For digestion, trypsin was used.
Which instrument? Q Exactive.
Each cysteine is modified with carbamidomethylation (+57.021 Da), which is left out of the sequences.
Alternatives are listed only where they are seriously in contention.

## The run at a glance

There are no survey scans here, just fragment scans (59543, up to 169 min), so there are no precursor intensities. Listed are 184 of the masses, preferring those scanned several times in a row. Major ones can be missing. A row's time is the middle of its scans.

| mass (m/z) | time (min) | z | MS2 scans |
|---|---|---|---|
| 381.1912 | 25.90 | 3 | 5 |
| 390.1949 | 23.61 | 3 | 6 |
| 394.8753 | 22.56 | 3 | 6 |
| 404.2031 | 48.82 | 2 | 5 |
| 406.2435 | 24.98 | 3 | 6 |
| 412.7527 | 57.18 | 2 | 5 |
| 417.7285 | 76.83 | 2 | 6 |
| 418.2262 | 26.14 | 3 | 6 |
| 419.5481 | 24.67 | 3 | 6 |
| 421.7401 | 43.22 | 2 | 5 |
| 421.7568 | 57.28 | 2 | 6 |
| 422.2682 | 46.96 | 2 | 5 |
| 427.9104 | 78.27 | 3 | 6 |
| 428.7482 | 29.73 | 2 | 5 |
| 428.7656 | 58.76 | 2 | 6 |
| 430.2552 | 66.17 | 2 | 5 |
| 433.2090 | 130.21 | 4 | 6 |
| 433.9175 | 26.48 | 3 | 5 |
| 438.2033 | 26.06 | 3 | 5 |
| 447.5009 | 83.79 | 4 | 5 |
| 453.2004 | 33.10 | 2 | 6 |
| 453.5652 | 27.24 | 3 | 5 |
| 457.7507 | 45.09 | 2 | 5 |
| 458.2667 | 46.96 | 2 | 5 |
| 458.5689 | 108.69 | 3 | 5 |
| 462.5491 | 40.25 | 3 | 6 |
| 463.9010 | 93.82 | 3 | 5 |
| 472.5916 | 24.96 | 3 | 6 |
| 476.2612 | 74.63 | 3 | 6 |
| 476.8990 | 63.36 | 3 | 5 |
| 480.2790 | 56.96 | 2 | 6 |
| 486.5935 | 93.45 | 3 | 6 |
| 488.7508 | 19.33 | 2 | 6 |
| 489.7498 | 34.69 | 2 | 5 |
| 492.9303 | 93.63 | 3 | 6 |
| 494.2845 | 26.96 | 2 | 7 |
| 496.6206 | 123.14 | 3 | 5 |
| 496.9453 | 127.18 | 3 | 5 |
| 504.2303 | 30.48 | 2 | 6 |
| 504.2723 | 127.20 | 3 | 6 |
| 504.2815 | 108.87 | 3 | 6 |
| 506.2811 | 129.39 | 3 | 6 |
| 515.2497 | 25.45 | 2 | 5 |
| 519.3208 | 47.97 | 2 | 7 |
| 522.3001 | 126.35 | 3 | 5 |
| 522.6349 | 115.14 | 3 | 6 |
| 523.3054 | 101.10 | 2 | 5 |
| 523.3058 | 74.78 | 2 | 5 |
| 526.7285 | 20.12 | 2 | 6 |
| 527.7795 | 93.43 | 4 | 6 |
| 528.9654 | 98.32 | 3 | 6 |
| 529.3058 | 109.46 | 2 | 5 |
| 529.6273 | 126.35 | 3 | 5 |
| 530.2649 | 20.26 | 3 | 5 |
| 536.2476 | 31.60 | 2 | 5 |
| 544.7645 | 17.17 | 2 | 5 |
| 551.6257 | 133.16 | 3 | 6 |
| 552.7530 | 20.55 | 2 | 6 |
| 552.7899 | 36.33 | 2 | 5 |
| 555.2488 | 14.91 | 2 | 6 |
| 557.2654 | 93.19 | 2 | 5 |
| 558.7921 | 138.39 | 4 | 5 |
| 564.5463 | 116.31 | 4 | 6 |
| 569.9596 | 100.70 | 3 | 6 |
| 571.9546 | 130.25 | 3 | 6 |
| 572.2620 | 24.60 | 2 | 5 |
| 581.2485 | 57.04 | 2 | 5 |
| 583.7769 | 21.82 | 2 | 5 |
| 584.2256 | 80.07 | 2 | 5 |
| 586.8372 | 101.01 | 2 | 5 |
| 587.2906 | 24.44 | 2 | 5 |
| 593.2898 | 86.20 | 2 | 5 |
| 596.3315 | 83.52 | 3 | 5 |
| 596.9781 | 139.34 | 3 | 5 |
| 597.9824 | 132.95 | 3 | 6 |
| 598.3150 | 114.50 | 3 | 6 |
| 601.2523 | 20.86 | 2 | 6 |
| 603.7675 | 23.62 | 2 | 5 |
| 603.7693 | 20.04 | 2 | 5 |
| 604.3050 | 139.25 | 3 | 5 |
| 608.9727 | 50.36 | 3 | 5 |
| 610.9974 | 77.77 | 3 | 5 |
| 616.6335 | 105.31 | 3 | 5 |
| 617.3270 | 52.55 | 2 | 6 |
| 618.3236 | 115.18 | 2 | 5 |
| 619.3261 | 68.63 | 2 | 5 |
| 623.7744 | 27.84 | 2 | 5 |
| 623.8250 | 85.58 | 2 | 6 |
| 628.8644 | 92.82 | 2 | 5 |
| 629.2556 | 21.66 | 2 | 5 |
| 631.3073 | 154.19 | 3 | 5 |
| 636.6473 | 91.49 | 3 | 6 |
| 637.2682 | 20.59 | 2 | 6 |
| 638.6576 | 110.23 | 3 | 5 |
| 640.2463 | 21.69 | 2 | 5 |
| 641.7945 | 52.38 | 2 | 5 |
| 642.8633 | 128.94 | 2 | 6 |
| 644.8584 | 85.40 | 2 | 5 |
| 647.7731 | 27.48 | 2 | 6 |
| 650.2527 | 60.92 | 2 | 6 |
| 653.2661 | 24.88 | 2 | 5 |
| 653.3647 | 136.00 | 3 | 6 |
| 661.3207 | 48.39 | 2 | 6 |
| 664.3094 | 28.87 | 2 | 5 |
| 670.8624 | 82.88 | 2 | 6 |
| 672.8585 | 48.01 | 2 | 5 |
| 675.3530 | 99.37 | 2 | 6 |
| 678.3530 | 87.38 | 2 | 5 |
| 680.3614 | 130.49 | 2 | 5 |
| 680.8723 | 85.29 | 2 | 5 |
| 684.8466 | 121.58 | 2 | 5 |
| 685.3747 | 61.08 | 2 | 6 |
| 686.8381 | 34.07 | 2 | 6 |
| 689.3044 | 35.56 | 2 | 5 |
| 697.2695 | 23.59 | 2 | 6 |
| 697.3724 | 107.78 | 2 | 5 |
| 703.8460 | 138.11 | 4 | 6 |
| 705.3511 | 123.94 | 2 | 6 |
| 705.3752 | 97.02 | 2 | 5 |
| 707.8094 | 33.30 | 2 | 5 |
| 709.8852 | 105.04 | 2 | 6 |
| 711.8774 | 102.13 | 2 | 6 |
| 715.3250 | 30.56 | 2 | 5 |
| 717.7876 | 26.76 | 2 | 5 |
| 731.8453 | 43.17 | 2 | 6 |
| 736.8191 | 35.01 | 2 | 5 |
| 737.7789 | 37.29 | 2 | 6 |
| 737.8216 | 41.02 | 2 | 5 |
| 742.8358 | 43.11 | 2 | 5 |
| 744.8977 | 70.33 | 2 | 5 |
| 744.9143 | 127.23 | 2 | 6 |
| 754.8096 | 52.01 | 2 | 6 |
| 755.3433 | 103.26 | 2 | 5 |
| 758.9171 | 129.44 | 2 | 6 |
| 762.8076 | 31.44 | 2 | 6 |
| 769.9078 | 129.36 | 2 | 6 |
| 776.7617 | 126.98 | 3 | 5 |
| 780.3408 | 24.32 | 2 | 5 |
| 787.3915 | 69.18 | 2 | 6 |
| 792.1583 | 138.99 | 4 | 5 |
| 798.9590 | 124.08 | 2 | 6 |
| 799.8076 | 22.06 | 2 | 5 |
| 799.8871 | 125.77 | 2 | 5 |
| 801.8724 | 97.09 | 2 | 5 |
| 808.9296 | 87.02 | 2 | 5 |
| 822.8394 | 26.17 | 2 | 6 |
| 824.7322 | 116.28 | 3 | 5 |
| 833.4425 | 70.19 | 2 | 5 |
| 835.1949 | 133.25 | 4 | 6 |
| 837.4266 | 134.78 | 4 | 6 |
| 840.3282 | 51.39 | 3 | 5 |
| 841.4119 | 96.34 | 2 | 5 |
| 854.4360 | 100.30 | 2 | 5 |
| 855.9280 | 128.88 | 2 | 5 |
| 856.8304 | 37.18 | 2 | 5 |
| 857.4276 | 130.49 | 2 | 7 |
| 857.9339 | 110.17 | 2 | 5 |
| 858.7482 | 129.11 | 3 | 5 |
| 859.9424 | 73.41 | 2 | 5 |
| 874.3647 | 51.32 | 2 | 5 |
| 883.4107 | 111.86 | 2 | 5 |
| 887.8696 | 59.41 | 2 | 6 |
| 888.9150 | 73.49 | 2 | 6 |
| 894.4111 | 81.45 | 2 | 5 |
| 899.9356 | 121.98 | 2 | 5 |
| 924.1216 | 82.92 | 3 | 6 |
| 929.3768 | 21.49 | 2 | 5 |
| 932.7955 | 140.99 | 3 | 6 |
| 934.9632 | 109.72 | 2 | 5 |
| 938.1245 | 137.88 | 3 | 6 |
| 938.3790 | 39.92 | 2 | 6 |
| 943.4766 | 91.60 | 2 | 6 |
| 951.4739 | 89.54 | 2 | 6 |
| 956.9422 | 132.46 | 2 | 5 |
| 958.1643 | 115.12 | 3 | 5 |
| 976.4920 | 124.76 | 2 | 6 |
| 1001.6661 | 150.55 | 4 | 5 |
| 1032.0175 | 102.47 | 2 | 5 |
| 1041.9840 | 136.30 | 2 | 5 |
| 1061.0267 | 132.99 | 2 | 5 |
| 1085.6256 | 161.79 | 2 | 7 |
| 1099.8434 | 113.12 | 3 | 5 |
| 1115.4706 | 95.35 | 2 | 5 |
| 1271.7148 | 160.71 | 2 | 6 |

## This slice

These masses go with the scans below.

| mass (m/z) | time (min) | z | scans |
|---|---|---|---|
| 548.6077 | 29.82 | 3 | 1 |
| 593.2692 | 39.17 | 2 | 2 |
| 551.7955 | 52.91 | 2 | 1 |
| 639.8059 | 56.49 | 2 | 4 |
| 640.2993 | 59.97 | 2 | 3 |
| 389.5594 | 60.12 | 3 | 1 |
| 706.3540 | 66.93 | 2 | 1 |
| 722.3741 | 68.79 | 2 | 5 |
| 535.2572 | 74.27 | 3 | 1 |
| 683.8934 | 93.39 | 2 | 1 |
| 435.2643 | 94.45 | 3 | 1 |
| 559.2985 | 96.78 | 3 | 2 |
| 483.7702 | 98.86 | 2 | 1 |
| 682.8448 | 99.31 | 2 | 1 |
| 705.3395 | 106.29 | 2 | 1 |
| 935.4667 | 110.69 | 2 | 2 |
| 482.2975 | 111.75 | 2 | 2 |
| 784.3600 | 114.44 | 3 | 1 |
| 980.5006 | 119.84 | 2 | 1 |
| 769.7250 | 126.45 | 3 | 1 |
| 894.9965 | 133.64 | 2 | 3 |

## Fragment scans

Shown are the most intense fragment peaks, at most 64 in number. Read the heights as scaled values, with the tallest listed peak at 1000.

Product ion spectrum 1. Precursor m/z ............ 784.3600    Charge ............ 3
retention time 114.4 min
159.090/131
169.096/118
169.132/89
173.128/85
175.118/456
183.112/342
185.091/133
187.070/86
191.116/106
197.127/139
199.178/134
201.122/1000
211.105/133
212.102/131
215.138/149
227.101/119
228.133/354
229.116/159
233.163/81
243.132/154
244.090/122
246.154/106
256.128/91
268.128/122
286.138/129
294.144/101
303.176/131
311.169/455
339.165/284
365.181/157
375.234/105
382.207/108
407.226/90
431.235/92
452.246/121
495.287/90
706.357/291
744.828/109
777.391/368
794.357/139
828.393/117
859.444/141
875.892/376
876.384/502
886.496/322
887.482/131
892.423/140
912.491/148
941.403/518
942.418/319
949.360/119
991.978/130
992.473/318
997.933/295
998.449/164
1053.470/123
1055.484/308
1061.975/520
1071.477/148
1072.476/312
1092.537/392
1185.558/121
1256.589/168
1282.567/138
Labelled peaks: 175.118 is y1, 303.176 is y2, 431.235 is y4, 706.357 is y7, 777.391 is y8, 892.423 is y9, 1055.484 is y10, 744.828 is y14++, 794.357 is y15++, 875.892 is y16++, 941.403 is y17++, 1061.975 is y20++, 229.116 is b2, 286.138 is b3, 1053.470 is y20-NH3++, 211.105 is b2-H2O, 268.128 is b3-H2O, 339.165 is b4-H2O, 452.246 is b5-H2O, 201.122 is a2, 187.070 is internal DA, 228.133 is internal VGA, 244.090 is internal DAG, 382.207 is internal VGQP
Candidates, best first: {"EVGALMYVGQPEYDAGFAAGQR plus a sodium ion in place of a proton (+21.982 Da), site not determined": 0.90}

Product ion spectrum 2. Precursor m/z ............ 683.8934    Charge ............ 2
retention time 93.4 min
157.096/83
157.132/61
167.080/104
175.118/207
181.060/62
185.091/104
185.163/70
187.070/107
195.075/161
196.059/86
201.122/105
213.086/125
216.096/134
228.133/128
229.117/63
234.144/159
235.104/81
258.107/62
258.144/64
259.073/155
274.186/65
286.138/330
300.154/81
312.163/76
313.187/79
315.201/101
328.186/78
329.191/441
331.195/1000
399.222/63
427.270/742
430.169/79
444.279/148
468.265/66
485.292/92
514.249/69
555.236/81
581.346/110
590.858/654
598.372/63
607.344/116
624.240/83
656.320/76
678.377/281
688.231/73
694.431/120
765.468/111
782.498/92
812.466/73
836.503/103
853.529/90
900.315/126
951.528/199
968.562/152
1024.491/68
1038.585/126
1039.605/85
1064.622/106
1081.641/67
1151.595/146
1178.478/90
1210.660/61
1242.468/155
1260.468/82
Labelled peaks: 175.118 is y1, 329.191 is y3, 485.292 is y4, 598.372 is y5, 782.498 is y7, 229.117 is b2, 656.320 is b6, 1038.585 is b9, 312.163 is y3-NH3, 468.265 is y4-NH3, 581.346 is y5-NH3, 694.431 is y6-NH3, 765.468 is y7-NH3, 201.122 is a2
Candidates, best first: {"DILDQALLRPGR": 0.99}

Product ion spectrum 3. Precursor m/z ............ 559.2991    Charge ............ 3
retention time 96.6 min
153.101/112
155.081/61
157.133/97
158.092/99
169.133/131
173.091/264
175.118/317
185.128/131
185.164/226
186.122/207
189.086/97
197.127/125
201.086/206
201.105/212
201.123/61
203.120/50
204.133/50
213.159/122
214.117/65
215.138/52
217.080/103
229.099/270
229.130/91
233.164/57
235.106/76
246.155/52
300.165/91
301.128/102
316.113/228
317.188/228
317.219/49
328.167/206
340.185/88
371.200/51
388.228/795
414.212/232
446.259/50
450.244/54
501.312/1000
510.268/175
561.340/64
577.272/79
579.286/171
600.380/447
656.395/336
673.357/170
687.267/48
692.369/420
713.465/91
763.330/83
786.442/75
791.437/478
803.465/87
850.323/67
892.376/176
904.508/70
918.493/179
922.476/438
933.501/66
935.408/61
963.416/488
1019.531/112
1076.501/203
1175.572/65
Labelled peaks: 175.118 is y1, 246.155 is y2, 317.188 is y3, 388.228 is y4, 501.312 is y5, 600.380 is y6, 713.465 is y7, 414.212 is b3, 577.272 is b4, 763.330 is b6, 892.376 is b7, 963.416 is b8, 1076.501 is b9, 1175.572 is b10, 158.092 is y1-NH3, 229.130 is y2-NH3, 300.165 is y3-NH3, 371.200 is y4-NH3, 579.286 is b10-H2O++, 157.133 is internal AL-CO, 173.091 is internal EA-CO, 185.128 is internal AL, 185.164 is internal LV-CO, 201.086 is internal EA, 213.159 is internal LV, 214.117 is internal AAA, 301.128 is internal YH, 316.113 is internal GEE
Candidates, best first: {"IYHYGEEALVLAAAR": 0.99}

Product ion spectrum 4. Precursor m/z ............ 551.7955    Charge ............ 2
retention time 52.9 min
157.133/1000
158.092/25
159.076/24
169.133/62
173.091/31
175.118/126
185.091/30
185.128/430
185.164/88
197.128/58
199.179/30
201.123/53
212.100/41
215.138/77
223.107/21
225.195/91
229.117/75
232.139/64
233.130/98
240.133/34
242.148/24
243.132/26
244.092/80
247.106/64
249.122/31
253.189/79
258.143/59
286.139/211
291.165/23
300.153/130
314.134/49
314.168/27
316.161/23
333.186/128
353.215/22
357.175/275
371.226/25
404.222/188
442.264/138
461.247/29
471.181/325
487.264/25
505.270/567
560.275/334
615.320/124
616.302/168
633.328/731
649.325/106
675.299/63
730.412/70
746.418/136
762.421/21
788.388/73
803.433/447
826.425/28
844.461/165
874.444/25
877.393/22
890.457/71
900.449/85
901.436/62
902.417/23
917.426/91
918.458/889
Labelled peaks: 175.118 is y1, 232.139 is y2, 333.186 is y3, 404.222 is y4, 505.270 is y5, 633.328 is y6, 746.418 is y7, 803.433 is y8, 918.458 is y9, 185.128 is b2, 300.153 is b3, 357.175 is b4, 158.092 is y1-NH3, 316.161 is y3-NH3, 487.264 is y5-H2O, 615.320 is y6-H2O, 616.302 is y6-NH3, 900.449 is y9-H2O, 901.436 is y9-NH3, 157.133 is a2, 159.076 is internal TG, 173.091 is internal TA, 201.123 is internal LD-CO, 229.117 is internal LD, 242.148 is internal LQ, 286.139 is internal LDG
Candidates, best first: {"ALDGLQTATGR": 0.99}

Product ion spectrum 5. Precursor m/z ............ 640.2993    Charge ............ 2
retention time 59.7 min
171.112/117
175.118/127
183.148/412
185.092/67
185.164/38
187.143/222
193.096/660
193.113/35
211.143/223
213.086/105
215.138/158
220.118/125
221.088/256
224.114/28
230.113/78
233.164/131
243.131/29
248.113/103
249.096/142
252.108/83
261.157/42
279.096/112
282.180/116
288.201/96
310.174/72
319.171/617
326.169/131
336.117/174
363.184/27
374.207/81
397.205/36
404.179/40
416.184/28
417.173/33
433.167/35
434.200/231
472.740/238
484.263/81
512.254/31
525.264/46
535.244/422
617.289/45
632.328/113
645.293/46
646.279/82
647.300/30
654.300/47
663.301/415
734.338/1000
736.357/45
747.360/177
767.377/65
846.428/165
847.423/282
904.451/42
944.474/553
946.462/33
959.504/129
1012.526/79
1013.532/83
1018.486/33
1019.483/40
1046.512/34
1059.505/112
Labelled peaks: 175.118 is y1, 319.171 is y3, 434.200 is y4, 535.244 is y5, 663.301 is y6, 734.338 is y7, 847.423 is y8, 944.474 is y9, 472.740 is y9++, 1059.505 is y10, 221.088 is b2, 336.117 is b3, 433.167 is b4, 617.289 is b6, 416.184 is y4-H2O, 417.173 is y4-NH3, 645.293 is y6-H2O, 646.279 is y6-NH3, 193.096 is a2, 183.148 is internal PL-CO, 185.092 is internal DP-CO, 211.143 is internal PL, 213.086 is internal DP, 230.113 is internal QT, 279.096 is internal YD, 282.180 is internal PLA, 326.169 is internal DPL, 397.205 is internal DPLA
Candidates, best first: {"GYDPLAQTN(deam)GSR": 0.99}

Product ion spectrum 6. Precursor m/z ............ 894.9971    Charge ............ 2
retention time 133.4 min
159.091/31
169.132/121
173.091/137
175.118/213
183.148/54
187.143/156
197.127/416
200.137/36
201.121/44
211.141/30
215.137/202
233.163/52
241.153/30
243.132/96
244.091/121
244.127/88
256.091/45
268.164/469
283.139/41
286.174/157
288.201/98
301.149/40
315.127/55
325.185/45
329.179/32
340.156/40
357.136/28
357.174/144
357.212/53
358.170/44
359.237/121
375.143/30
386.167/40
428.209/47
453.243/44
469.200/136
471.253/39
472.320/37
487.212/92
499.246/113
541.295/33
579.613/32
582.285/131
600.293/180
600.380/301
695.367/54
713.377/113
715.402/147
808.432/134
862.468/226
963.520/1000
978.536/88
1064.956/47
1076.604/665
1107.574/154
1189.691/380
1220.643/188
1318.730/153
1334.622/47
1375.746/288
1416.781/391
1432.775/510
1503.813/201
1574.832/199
Labelled peaks: -
Candidates, best first: no confident match

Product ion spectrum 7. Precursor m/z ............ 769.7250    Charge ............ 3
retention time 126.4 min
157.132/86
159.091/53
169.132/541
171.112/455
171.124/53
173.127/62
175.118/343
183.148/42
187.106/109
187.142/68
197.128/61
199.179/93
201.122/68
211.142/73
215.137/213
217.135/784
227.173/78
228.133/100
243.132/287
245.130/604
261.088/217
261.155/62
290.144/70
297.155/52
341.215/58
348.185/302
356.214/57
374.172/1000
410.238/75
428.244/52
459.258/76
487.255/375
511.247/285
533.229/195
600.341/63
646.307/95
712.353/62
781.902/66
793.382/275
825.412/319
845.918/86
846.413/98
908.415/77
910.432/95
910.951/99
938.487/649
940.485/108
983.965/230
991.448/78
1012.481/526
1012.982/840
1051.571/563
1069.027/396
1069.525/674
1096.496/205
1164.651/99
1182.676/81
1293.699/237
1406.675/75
Labelled peaks: -
Candidates, best first: not identified

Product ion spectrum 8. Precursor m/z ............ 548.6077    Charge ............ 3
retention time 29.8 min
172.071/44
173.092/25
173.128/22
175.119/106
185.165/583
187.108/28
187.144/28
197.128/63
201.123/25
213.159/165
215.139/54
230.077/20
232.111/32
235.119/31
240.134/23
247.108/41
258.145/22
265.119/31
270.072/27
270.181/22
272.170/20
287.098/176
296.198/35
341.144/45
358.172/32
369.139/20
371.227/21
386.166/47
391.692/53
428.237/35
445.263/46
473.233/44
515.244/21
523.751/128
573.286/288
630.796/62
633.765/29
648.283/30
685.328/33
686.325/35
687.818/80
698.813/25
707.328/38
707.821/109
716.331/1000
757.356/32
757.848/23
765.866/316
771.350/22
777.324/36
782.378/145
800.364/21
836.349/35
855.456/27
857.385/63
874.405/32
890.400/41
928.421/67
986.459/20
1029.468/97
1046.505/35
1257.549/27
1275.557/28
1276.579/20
Labelled peaks: 175.119 is y1, 445.263 is y4, 874.405 is y8, 1046.505 is y10, 523.751 is y10++, 573.286 is y11++, 630.796 is y12++, 687.818 is y13++, 716.331 is y14++, 765.866 is y15++, 213.159 is b2, 270.181 is b3, 428.237 is y4-NH3, 686.325 is y6-NH3, 800.364 is y7-NH3, 857.385 is y8-NH3, 928.421 is y9-NH3, 1029.468 is y10-NH3, 707.328 is y14-H2O++, 707.821 is y14-NH3++, 757.356 is y15-NH3++, 185.165 is a2, 172.071 is internal GN, 173.092 is internal TA, 173.128 is internal VT-CO, 201.123 is internal VT, 230.077 is internal ND, 287.098 is internal GND, 386.166 is internal VGND
Candidates, best first: {"IVGNDVTAGNEEGGRR": 0.99}

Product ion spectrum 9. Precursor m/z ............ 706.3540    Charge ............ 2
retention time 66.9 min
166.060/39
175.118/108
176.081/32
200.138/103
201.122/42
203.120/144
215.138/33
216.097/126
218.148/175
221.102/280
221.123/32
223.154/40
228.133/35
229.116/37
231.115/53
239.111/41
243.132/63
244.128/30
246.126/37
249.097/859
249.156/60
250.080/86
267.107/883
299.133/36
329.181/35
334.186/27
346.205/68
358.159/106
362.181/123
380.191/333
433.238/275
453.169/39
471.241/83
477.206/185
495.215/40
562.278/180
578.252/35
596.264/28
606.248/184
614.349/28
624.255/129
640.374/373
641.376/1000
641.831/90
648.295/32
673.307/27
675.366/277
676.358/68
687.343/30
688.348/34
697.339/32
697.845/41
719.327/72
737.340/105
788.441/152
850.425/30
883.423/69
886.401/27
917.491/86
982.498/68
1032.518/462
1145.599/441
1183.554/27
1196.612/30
Labelled peaks: 218.148 is y2, 346.205 is y3, 433.238 is y4, 562.278 is y5, 675.366 is y6, 788.441 is y7, 917.491 is y8, 1032.518 is y9, 1145.599 is y10, 641.831 is y11++, 267.107 is b2, 380.191 is b3, 495.215 is b4, 624.255 is b5, 737.340 is b6, 850.425 is b7, 200.138 is y2-H2O, 201.122 is y2-NH3, 329.181 is y3-NH3, 249.097 is b2-H2O, 362.181 is b3-H2O, 477.206 is b4-H2O, 606.248 is b5-H2O, 719.327 is b6-H2O, 239.111 is a2, 596.264 is a5, 697.339 is precursor-H2O++, 697.845 is precursor-NH3++, 215.138 is internal EI-CO, 216.097 is internal SQ, 229.116 is internal ID, 243.132 is internal EI, 358.159 is internal IDE, 471.241 is internal IDEI
Candidates, best first: {"EHIDEILESQAK": 0.99}

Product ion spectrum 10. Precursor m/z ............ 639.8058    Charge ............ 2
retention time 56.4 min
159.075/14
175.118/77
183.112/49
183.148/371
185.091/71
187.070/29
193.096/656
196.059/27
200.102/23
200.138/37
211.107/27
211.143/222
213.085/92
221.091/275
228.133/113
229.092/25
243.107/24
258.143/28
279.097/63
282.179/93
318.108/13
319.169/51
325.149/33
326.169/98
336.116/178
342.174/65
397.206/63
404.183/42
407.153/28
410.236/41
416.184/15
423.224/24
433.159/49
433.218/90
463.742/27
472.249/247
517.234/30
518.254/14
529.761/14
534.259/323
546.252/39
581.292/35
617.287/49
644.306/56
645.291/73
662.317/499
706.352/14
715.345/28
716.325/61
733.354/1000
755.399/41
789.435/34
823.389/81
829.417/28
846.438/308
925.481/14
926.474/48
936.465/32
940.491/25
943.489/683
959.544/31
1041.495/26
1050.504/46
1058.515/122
Compared with scan 5, the neutral mass is about 0.99 Da lighter. The peaks in common include that scan's b2, b3, b6, y1 and y3. Shifted by that mass: scan 5's y5 to 534.259, y6 to 662.317, y7 to 733.354, y8 to 846.438, y9 to 943.489.
Labelled peaks: 175.118 is y1, 319.169 is y3, 534.259 is y5, 662.317 is y6, 733.354 is y7, 846.438 is y8, 943.489 is y9, 472.249 is y9++, 1058.515 is y10, 529.761 is y10++, 221.091 is b2, 336.116 is b3, 546.252 is b5, 617.287 is b6, 416.184 is y4-NH3, 517.234 is y5-NH3, 644.306 is y6-H2O, 645.291 is y6-NH3, 715.345 is y7-H2O, 716.325 is y7-NH3, 829.417 is y8-NH3, 925.481 is y9-H2O, 1041.495 is y10-NH3, 318.108 is b3-H2O, 193.096 is a2, 518.254 is a5, 183.148 is internal PL-CO, 185.091 is internal DP-CO, 200.102 is internal AQ, 211.143 is internal PL, 213.085 is internal DP, 279.097 is internal YD, 282.179 is internal PLA, 326.169 is internal DPL, 397.206 is internal DPLA, 410.236 is internal PLAQ
Candidates, best first: {"GYDPLAQTNGSR": 0.99}

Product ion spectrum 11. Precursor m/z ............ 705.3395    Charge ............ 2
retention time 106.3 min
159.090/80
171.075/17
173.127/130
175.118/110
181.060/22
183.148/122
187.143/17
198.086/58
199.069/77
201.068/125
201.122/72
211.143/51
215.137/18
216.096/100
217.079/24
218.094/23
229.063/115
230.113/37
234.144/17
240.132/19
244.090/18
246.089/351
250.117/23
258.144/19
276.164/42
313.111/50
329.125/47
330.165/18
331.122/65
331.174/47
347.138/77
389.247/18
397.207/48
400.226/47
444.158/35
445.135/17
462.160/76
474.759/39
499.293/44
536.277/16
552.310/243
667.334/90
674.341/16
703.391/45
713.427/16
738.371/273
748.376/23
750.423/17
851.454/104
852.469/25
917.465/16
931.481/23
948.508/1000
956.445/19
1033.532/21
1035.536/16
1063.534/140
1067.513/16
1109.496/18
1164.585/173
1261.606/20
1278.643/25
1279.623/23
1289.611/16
Labelled peaks: 175.118 is y1, 276.164 is y2, 389.247 is y3, 552.310 is y4, 667.334 is y5, 738.371 is y6, 851.454 is y7, 948.508 is y8, 474.759 is y8++, 1063.534 is y9, 1164.585 is y10, 246.089 is b2, 347.138 is b3, 462.160 is b4, 931.481 is y8-NH3, 1261.606 is y11-NH3, 229.063 is b2-NH3, 329.125 is b3-H2O, 444.158 is b4-H2O, 445.135 is b4-NH3, 218.094 is a2, 183.148 is internal PI-CO, 187.143 is internal LT-CO, 198.086 is internal NT-H2O, 199.069 is internal TD-H2O, 211.143 is internal PI, 215.137 is internal LT, 216.096 is internal NT, 217.079 is internal TD, 313.111 is internal NTD-H2O, 331.122 is internal NTD, 397.207 is internal DPIA
Candidates, best first: {"MNTDPIADYLTR": 0.99}

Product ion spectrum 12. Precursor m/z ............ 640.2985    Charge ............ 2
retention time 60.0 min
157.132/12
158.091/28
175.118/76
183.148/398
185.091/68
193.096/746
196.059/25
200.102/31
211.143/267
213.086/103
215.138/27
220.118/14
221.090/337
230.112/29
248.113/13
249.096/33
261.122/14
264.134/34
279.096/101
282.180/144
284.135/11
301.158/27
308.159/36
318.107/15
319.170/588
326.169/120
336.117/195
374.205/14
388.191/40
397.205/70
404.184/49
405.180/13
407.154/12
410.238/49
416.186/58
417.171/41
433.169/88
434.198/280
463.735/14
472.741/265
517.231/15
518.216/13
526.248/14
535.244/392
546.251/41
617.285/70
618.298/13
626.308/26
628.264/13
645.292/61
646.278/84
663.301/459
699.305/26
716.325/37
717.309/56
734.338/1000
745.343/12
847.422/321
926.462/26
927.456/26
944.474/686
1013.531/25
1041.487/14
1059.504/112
The same precursor as scan 5 and at about the same time. Recurring here: scan 5's y4, y5, y6, y7, y8, y9, y9++ and y10.
Labelled peaks: 175.118 is y1, 319.170 is y3, 434.198 is y4, 535.244 is y5, 663.301 is y6, 734.338 is y7, 847.422 is y8, 944.474 is y9, 472.741 is y9++, 1059.504 is y10, 221.090 is b2, 336.117 is b3, 433.169 is b4, 546.251 is b5, 617.285 is b6, 745.343 is b7, 158.091 is y1-NH3, 301.158 is y3-H2O, 416.186 is y4-H2O, 417.171 is y4-NH3, 517.231 is y5-H2O, 518.216 is y5-NH3, 645.292 is y6-H2O, 646.278 is y6-NH3, 716.325 is y7-H2O, 717.309 is y7-NH3, 926.462 is y9-H2O, 927.456 is y9-NH3, 463.735 is y9-H2O++, 1041.487 is y10-H2O, 318.107 is b3-H2O, 193.096 is a2, 183.148 is internal PL-CO, 185.091 is internal DP-CO, 200.102 is internal AQ, 211.143 is internal PL, 213.086 is internal DP, 230.112 is internal QT, 279.096 is internal YD, 282.180 is internal PLA, 326.169 is internal DPL, 397.205 is internal DPLA, 410.238 is internal PLAQ, 626.308 is internal PLAQTN(deam)
Candidates, best first: {"GYDPLAQTN(deam)GSR": 0.99}

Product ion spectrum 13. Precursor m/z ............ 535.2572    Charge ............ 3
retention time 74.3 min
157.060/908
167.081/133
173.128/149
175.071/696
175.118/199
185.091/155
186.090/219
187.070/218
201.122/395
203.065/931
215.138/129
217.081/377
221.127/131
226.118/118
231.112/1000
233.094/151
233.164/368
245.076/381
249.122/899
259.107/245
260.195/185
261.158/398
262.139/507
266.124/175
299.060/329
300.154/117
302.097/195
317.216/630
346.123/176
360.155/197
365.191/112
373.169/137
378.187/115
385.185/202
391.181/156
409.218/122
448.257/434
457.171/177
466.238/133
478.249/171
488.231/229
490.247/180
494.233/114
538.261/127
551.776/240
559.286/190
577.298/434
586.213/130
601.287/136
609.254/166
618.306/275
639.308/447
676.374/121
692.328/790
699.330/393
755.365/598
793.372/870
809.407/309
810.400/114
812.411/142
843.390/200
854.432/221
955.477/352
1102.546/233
Labelled peaks: 391.181 is y3, 490.247 is y4, 618.306 is y5, 755.365 is y6, 378.187 is y6++, 854.432 is y7, 955.477 is y8, 1102.546 is y9, 551.776 is y9++, 203.065 is b2, 373.169 is y3-H2O, 175.071 is a2, 300.154 is internal EGL, 302.097 is internal DEG, 365.191 is internal VHQ, 466.238 is internal TVHQ
Candidates, best first: {"SDEGLFTVHQVDEK": 0.98}

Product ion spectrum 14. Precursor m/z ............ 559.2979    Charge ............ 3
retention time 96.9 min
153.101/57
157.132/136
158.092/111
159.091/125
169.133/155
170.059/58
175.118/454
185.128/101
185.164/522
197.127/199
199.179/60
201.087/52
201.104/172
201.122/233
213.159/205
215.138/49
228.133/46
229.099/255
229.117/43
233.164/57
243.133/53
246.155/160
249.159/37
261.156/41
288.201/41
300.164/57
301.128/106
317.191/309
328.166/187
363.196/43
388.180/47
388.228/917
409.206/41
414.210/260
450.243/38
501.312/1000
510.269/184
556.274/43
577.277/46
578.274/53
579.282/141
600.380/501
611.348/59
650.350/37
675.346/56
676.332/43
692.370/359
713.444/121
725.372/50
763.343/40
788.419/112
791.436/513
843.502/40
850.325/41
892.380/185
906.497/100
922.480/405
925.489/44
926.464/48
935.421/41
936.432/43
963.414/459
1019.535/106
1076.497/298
Same precursor as scan 3 and at about the same time. Recurring here: that scan's b8, b9, y1, y2, y3, y4, y5 and y6.
Labelled peaks: 175.118 is y1, 246.155 is y2, 317.191 is y3, 388.228 is y4, 501.312 is y5, 600.380 is y6, 414.210 is b3, 577.277 is b4, 763.343 is b6, 892.380 is b7, 963.414 is b8, 1076.497 is b9, 158.092 is y1-NH3, 300.164 is y3-NH3, 579.282 is b10-H2O++, 249.159 is a2, 935.421 is a8, 157.132 is internal AL-CO, 185.128 is internal AL, 185.164 is internal LV-CO, 201.087 is internal EA, 213.159 is internal LV, 301.128 is internal YH, 936.432 is a8 13C
Candidates, best first: {"IYHYGEEALVLAAAR": 0.99}

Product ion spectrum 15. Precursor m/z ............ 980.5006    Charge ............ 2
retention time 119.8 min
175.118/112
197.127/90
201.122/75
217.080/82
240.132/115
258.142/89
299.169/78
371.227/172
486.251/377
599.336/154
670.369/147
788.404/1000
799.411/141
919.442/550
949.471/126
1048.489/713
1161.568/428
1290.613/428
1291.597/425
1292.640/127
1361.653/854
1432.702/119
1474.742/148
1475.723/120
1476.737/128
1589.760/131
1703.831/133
Labelled peaks: 175.118 is y1, 788.404 is y7, 919.442 is y8, 1161.568 is y10, 1290.613 is y11, 1361.653 is y12, 1474.742 is y13, 1589.760 is y14, 258.142 is b2, 371.227 is b3, 486.251 is b4, 599.336 is b5, 670.369 is b6, 799.411 is b7, 240.132 is b2-H2O
Candidates, best first: {"KELDIAEVE(me)MPGLMNTR": 0.35, "another sequence or form": 0.65}

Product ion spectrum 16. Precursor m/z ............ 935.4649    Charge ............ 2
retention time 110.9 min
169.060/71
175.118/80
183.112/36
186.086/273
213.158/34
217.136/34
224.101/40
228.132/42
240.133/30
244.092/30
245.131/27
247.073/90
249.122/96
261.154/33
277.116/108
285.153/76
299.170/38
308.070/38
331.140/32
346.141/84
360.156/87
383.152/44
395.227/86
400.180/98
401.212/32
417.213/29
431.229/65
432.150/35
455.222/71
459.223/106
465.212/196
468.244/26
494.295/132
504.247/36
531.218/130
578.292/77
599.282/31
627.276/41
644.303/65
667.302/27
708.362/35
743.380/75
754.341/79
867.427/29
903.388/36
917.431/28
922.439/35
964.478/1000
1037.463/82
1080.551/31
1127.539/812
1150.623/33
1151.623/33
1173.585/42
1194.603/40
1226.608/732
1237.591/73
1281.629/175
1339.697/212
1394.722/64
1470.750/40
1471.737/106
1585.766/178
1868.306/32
Labelled peaks: 175.118 is y1, 417.213 is y4, 504.247 is y5, 667.302 is y6, 754.341 is y7, 867.427 is y8, 964.478 is y9, 1127.539 is y10, 1226.608 is y11, 1339.697 is y12, 1470.750 is y13, 1585.766 is y14, 186.086 is b2, 285.153 is b3, 400.180 is b4, 531.218 is b5, 644.303 is b6, 743.380 is b7, 169.060 is b2-NH3, 383.152 is b4-NH3, 627.276 is b6-NH3, 213.158 is internal IV, 217.136 is internal MI-CO, 228.132 is internal QV, 245.131 is internal MI, 247.073 is internal DM, 346.141 is internal VDM, 360.156 is internal DMI, 459.223 is internal VDMI
Candidates, best first: {"GQVDMIVYPLSYSGGQR": 0.99}

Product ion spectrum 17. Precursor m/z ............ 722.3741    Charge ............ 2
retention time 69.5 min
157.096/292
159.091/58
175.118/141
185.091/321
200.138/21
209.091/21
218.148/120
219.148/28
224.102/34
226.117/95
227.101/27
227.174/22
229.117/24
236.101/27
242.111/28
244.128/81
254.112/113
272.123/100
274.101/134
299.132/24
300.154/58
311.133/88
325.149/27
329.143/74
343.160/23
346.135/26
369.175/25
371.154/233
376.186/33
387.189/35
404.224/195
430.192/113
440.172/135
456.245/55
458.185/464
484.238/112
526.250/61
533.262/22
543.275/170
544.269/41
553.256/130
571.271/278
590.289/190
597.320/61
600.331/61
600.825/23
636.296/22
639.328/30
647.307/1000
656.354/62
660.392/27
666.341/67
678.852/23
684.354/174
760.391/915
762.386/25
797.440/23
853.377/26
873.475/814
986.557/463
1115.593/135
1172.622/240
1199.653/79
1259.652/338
Labelled peaks: 175.118 is y1, 404.224 is y3, 533.262 is y4, 590.289 is y5, 647.307 is y6, 760.391 is y7, 873.475 is y8, 986.557 is y9, 1115.593 is y10, 1172.622 is y11, 1259.652 is y12, 678.852 is y13++, 185.091 is b2, 272.123 is b3, 329.143 is b4, 458.185 is b5, 571.271 is b6, 684.354 is b7, 797.440 is b8, 254.112 is b3-H2O, 311.133 is b4-H2O, 440.172 is b5-H2O, 553.256 is b6-H2O, 666.341 is b7-H2O, 157.096 is a2, 244.128 is a3, 430.192 is a5, 543.275 is a6, 656.354 is a7, 224.102 is internal PSG-H2O, 227.174 is internal II, 242.111 is internal PSG, 274.101 is internal SGE, 300.154 is internal GEI, 371.154 is internal PSGE, 484.238 is internal PSGEI, 597.320 is internal PSGEII
Candidates, best first: {"SPSGEIILGGETQR": 0.99}

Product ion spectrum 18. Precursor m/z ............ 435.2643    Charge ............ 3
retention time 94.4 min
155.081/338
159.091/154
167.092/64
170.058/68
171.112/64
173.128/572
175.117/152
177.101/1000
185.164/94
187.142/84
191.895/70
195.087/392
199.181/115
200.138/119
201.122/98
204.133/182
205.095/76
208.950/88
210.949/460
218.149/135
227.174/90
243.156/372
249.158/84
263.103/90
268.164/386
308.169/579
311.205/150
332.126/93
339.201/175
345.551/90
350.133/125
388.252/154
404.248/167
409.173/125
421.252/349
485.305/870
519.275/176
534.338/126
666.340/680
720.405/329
Labelled peaks: 218.149 is y2, 388.252 is y4, 485.305 is y5, 243.156 is y5++, 195.087 is b2, 308.169 is b3, 421.252 is b4, 534.338 is b5, 720.405 is b7, 200.138 is y2-H2O, 201.122 is y2-NH3, 167.092 is a2, 268.164 is internal PGL, 339.201 is internal PGLA
Candidates, best first: {"GHILLEGVPGLAK": 0.99}

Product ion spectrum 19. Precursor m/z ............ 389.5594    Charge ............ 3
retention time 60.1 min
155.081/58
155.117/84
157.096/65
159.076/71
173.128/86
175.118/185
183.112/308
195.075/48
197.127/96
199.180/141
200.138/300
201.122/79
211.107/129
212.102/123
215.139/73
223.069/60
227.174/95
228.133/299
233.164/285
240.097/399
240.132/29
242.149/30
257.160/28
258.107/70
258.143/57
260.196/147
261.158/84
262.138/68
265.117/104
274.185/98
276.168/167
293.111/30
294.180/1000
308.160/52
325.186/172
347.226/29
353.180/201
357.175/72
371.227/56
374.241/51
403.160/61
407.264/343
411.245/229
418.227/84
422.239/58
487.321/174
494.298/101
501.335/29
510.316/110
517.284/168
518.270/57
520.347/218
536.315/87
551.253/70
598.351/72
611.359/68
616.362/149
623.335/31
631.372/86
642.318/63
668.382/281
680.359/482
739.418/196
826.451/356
Labelled peaks: 175.118 is y1, 274.185 is y2, 411.245 is y3, 510.316 is y4, 611.359 is y5, 668.382 is y6, 739.418 is y7, 826.451 is y8, 228.133 is b2, 257.160 is y2-NH3, 211.107 is b2-NH3, 200.138 is a2, 240.132 is internal GTV-H2O, 258.143 is internal GTV
Candidates, best first: {"LNISAGTVHVR": 0.99}

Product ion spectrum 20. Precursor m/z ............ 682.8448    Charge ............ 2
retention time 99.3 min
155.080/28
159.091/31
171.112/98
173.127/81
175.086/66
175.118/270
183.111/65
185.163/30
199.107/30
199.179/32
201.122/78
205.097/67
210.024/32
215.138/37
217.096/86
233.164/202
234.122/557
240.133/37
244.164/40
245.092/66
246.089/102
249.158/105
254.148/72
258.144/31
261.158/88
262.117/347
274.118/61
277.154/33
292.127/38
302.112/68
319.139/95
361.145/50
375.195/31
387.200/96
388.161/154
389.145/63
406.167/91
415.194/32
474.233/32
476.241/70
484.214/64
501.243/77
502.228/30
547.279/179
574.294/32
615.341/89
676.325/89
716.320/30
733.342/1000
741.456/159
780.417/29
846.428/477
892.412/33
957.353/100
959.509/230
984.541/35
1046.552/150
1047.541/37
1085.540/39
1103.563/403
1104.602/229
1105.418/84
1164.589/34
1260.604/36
Labelled peaks: 175.118 is y1, 375.195 is y3, 476.241 is y4, 547.279 is y5, 676.325 is y6, 733.342 is y7, 846.428 is y8, 959.509 is y9, 1046.552 is y10, 1103.563 is y11, 262.117 is b2, 319.139 is b3, 406.167 is b4, 716.320 is y7-NH3, 1085.540 is y11-H2O, 245.092 is b2-NH3, 302.112 is b3-NH3, 388.161 is b4-H2O, 389.145 is b4-NH3, 501.243 is b5-H2O, 502.228 is b5-NH3, 234.122 is a2, 171.112 is internal IG, 173.127 is internal SL-CO, 183.111 is internal SL-H2O, 201.122 is internal SL, 205.097 is internal FG, 240.133 is internal GSL-H2O, 258.144 is internal GSL, 274.118 is internal FGS-H2O, 292.127 is internal FGS
Candidates, best first: {"NFGSLIGEATAER": 0.99}

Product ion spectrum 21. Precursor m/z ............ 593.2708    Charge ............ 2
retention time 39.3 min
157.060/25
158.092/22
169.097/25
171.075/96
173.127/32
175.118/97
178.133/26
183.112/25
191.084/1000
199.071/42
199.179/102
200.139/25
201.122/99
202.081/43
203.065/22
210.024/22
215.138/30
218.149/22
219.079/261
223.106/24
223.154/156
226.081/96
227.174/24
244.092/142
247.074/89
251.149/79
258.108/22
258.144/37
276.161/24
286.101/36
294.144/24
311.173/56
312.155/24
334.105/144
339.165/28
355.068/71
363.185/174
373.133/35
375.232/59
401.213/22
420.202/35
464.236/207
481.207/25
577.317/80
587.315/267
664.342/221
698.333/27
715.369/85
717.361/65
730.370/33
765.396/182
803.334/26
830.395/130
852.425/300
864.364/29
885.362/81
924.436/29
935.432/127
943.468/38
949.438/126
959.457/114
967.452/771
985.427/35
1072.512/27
Labelled peaks: 363.185 is y3, 464.236 is y4, 577.317 is y5, 664.342 is y6, 765.396 is y7, 852.425 is y8, 967.452 is y9, 219.079 is b2, 334.105 is b3, 258.144 is y2-H2O, 949.438 is y9-H2O, 191.084 is a2, 173.127 is internal SL-CO, 183.112 is internal SL-H2O, 201.122 is internal SL, 203.065 is internal DS, 215.138 is internal LT, 247.074 is internal MD
Candidates, best first: {"SMDSTSLTSEK": 0.99}

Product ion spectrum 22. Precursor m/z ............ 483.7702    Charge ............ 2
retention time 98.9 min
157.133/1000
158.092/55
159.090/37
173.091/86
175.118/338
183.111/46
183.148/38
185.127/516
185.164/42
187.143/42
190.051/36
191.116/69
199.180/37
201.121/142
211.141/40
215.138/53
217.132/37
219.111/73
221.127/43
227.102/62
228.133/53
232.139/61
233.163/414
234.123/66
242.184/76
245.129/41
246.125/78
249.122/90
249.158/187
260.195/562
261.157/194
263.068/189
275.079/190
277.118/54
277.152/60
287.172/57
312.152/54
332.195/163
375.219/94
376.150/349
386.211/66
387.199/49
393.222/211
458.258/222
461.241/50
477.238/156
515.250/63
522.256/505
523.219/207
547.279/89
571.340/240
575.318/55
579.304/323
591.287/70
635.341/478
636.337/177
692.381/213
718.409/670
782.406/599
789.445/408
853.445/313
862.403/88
Labelled peaks: 260.195 is y2, 375.219 is y3, 522.256 is y4, 635.341 is y5, 782.406 is y6, 853.445 is y7, 185.127 is b2, 332.195 is b3, 242.184 is y2-H2O, 458.258 is y4-CH4SO, 571.340 is y5-CH4SO, 718.409 is y6-CH4SO, 789.445 is y7-CH4SO, 157.133 is a2, 376.150 is internal IM(ox)D, 523.219 is internal FIM(ox)D
Candidates, best first: {"LAFIM(ox)DLK": 0.95}

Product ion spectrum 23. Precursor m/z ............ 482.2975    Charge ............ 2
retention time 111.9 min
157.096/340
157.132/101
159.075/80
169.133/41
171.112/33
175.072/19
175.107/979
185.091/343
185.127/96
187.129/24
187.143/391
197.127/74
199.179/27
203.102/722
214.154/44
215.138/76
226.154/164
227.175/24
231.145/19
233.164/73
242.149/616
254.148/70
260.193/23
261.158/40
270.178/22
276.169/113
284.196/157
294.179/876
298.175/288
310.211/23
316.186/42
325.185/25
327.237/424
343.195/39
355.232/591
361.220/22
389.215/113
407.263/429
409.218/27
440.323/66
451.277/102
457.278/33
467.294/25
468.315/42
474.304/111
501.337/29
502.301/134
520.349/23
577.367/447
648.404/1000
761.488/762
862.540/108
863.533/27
Labelled peaks: 294.179 is y2, 407.263 is y3, 520.349 is y4, 577.367 is y5, 648.404 is y6, 761.488 is y7, 862.540 is y8, 203.102 is b2, 316.186 is b3, 276.169 is y2-H2O, 185.091 is b2-H2O, 298.175 is b3-H2O, 175.107 is a2, 157.132 is internal IA-CO, 171.112 is internal GI, 185.127 is internal IA, 187.143 is internal TI-CO, 197.127 is internal TI-H2O, 199.179 is internal II-CO, 215.138 is internal TI, 227.175 is internal II, 233.164 is internal IF-CO, 242.149 is internal IAG, 261.158 is internal IF, 284.196 is internal GII, 343.195 is internal TIAG, 355.232 is internal IAGI
Candidates, best first: {"TTIAGIIFK": 0.50, "TTLAGLLFK": 0.50}

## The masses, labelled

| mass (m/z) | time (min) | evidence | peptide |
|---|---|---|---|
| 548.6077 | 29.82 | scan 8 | IVGNDVTAGNEEGGRR |
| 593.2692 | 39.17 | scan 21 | SMDSTSLTSEK |
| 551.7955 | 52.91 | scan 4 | ALDGLQTATGR |
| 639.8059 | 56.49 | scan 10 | GYDPLAQTNGSR |
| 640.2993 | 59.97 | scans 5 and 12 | GYDPLAQTN(deam)GSR |
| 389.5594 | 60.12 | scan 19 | LNISAGTVHVR |
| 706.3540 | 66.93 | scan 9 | EHIDEILESQAK |
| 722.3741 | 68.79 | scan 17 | SPSGEIILGGETQR |
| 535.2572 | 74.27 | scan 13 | SDEGLFTVHQVDEK |
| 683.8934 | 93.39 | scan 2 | DILDQALLRPGR |
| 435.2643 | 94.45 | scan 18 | GHILLEGVPGLAK |
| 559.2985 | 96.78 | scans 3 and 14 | IYHYGEEALVLAAAR |
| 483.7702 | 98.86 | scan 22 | LAFIM(ox)DLK |
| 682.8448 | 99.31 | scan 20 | NFGSLIGEATAER |
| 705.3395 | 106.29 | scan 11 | MNTDPIADYLTR |
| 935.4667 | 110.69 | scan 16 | GQVDMIVYPLSYSGGQR |
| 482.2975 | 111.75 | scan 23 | TTIAGIIFK (I or L uncertain) |
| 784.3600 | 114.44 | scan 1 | EVGALMYVGQPEYDAGFAAGQR, carrying a sodium ion in place of a proton (+21.982 Da) at an undetermined site |
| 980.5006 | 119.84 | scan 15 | KELDIAEVE(me)MPGLMNTR (only a guess) |
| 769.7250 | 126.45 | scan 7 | unlabelled |
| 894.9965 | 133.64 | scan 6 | unlabelled |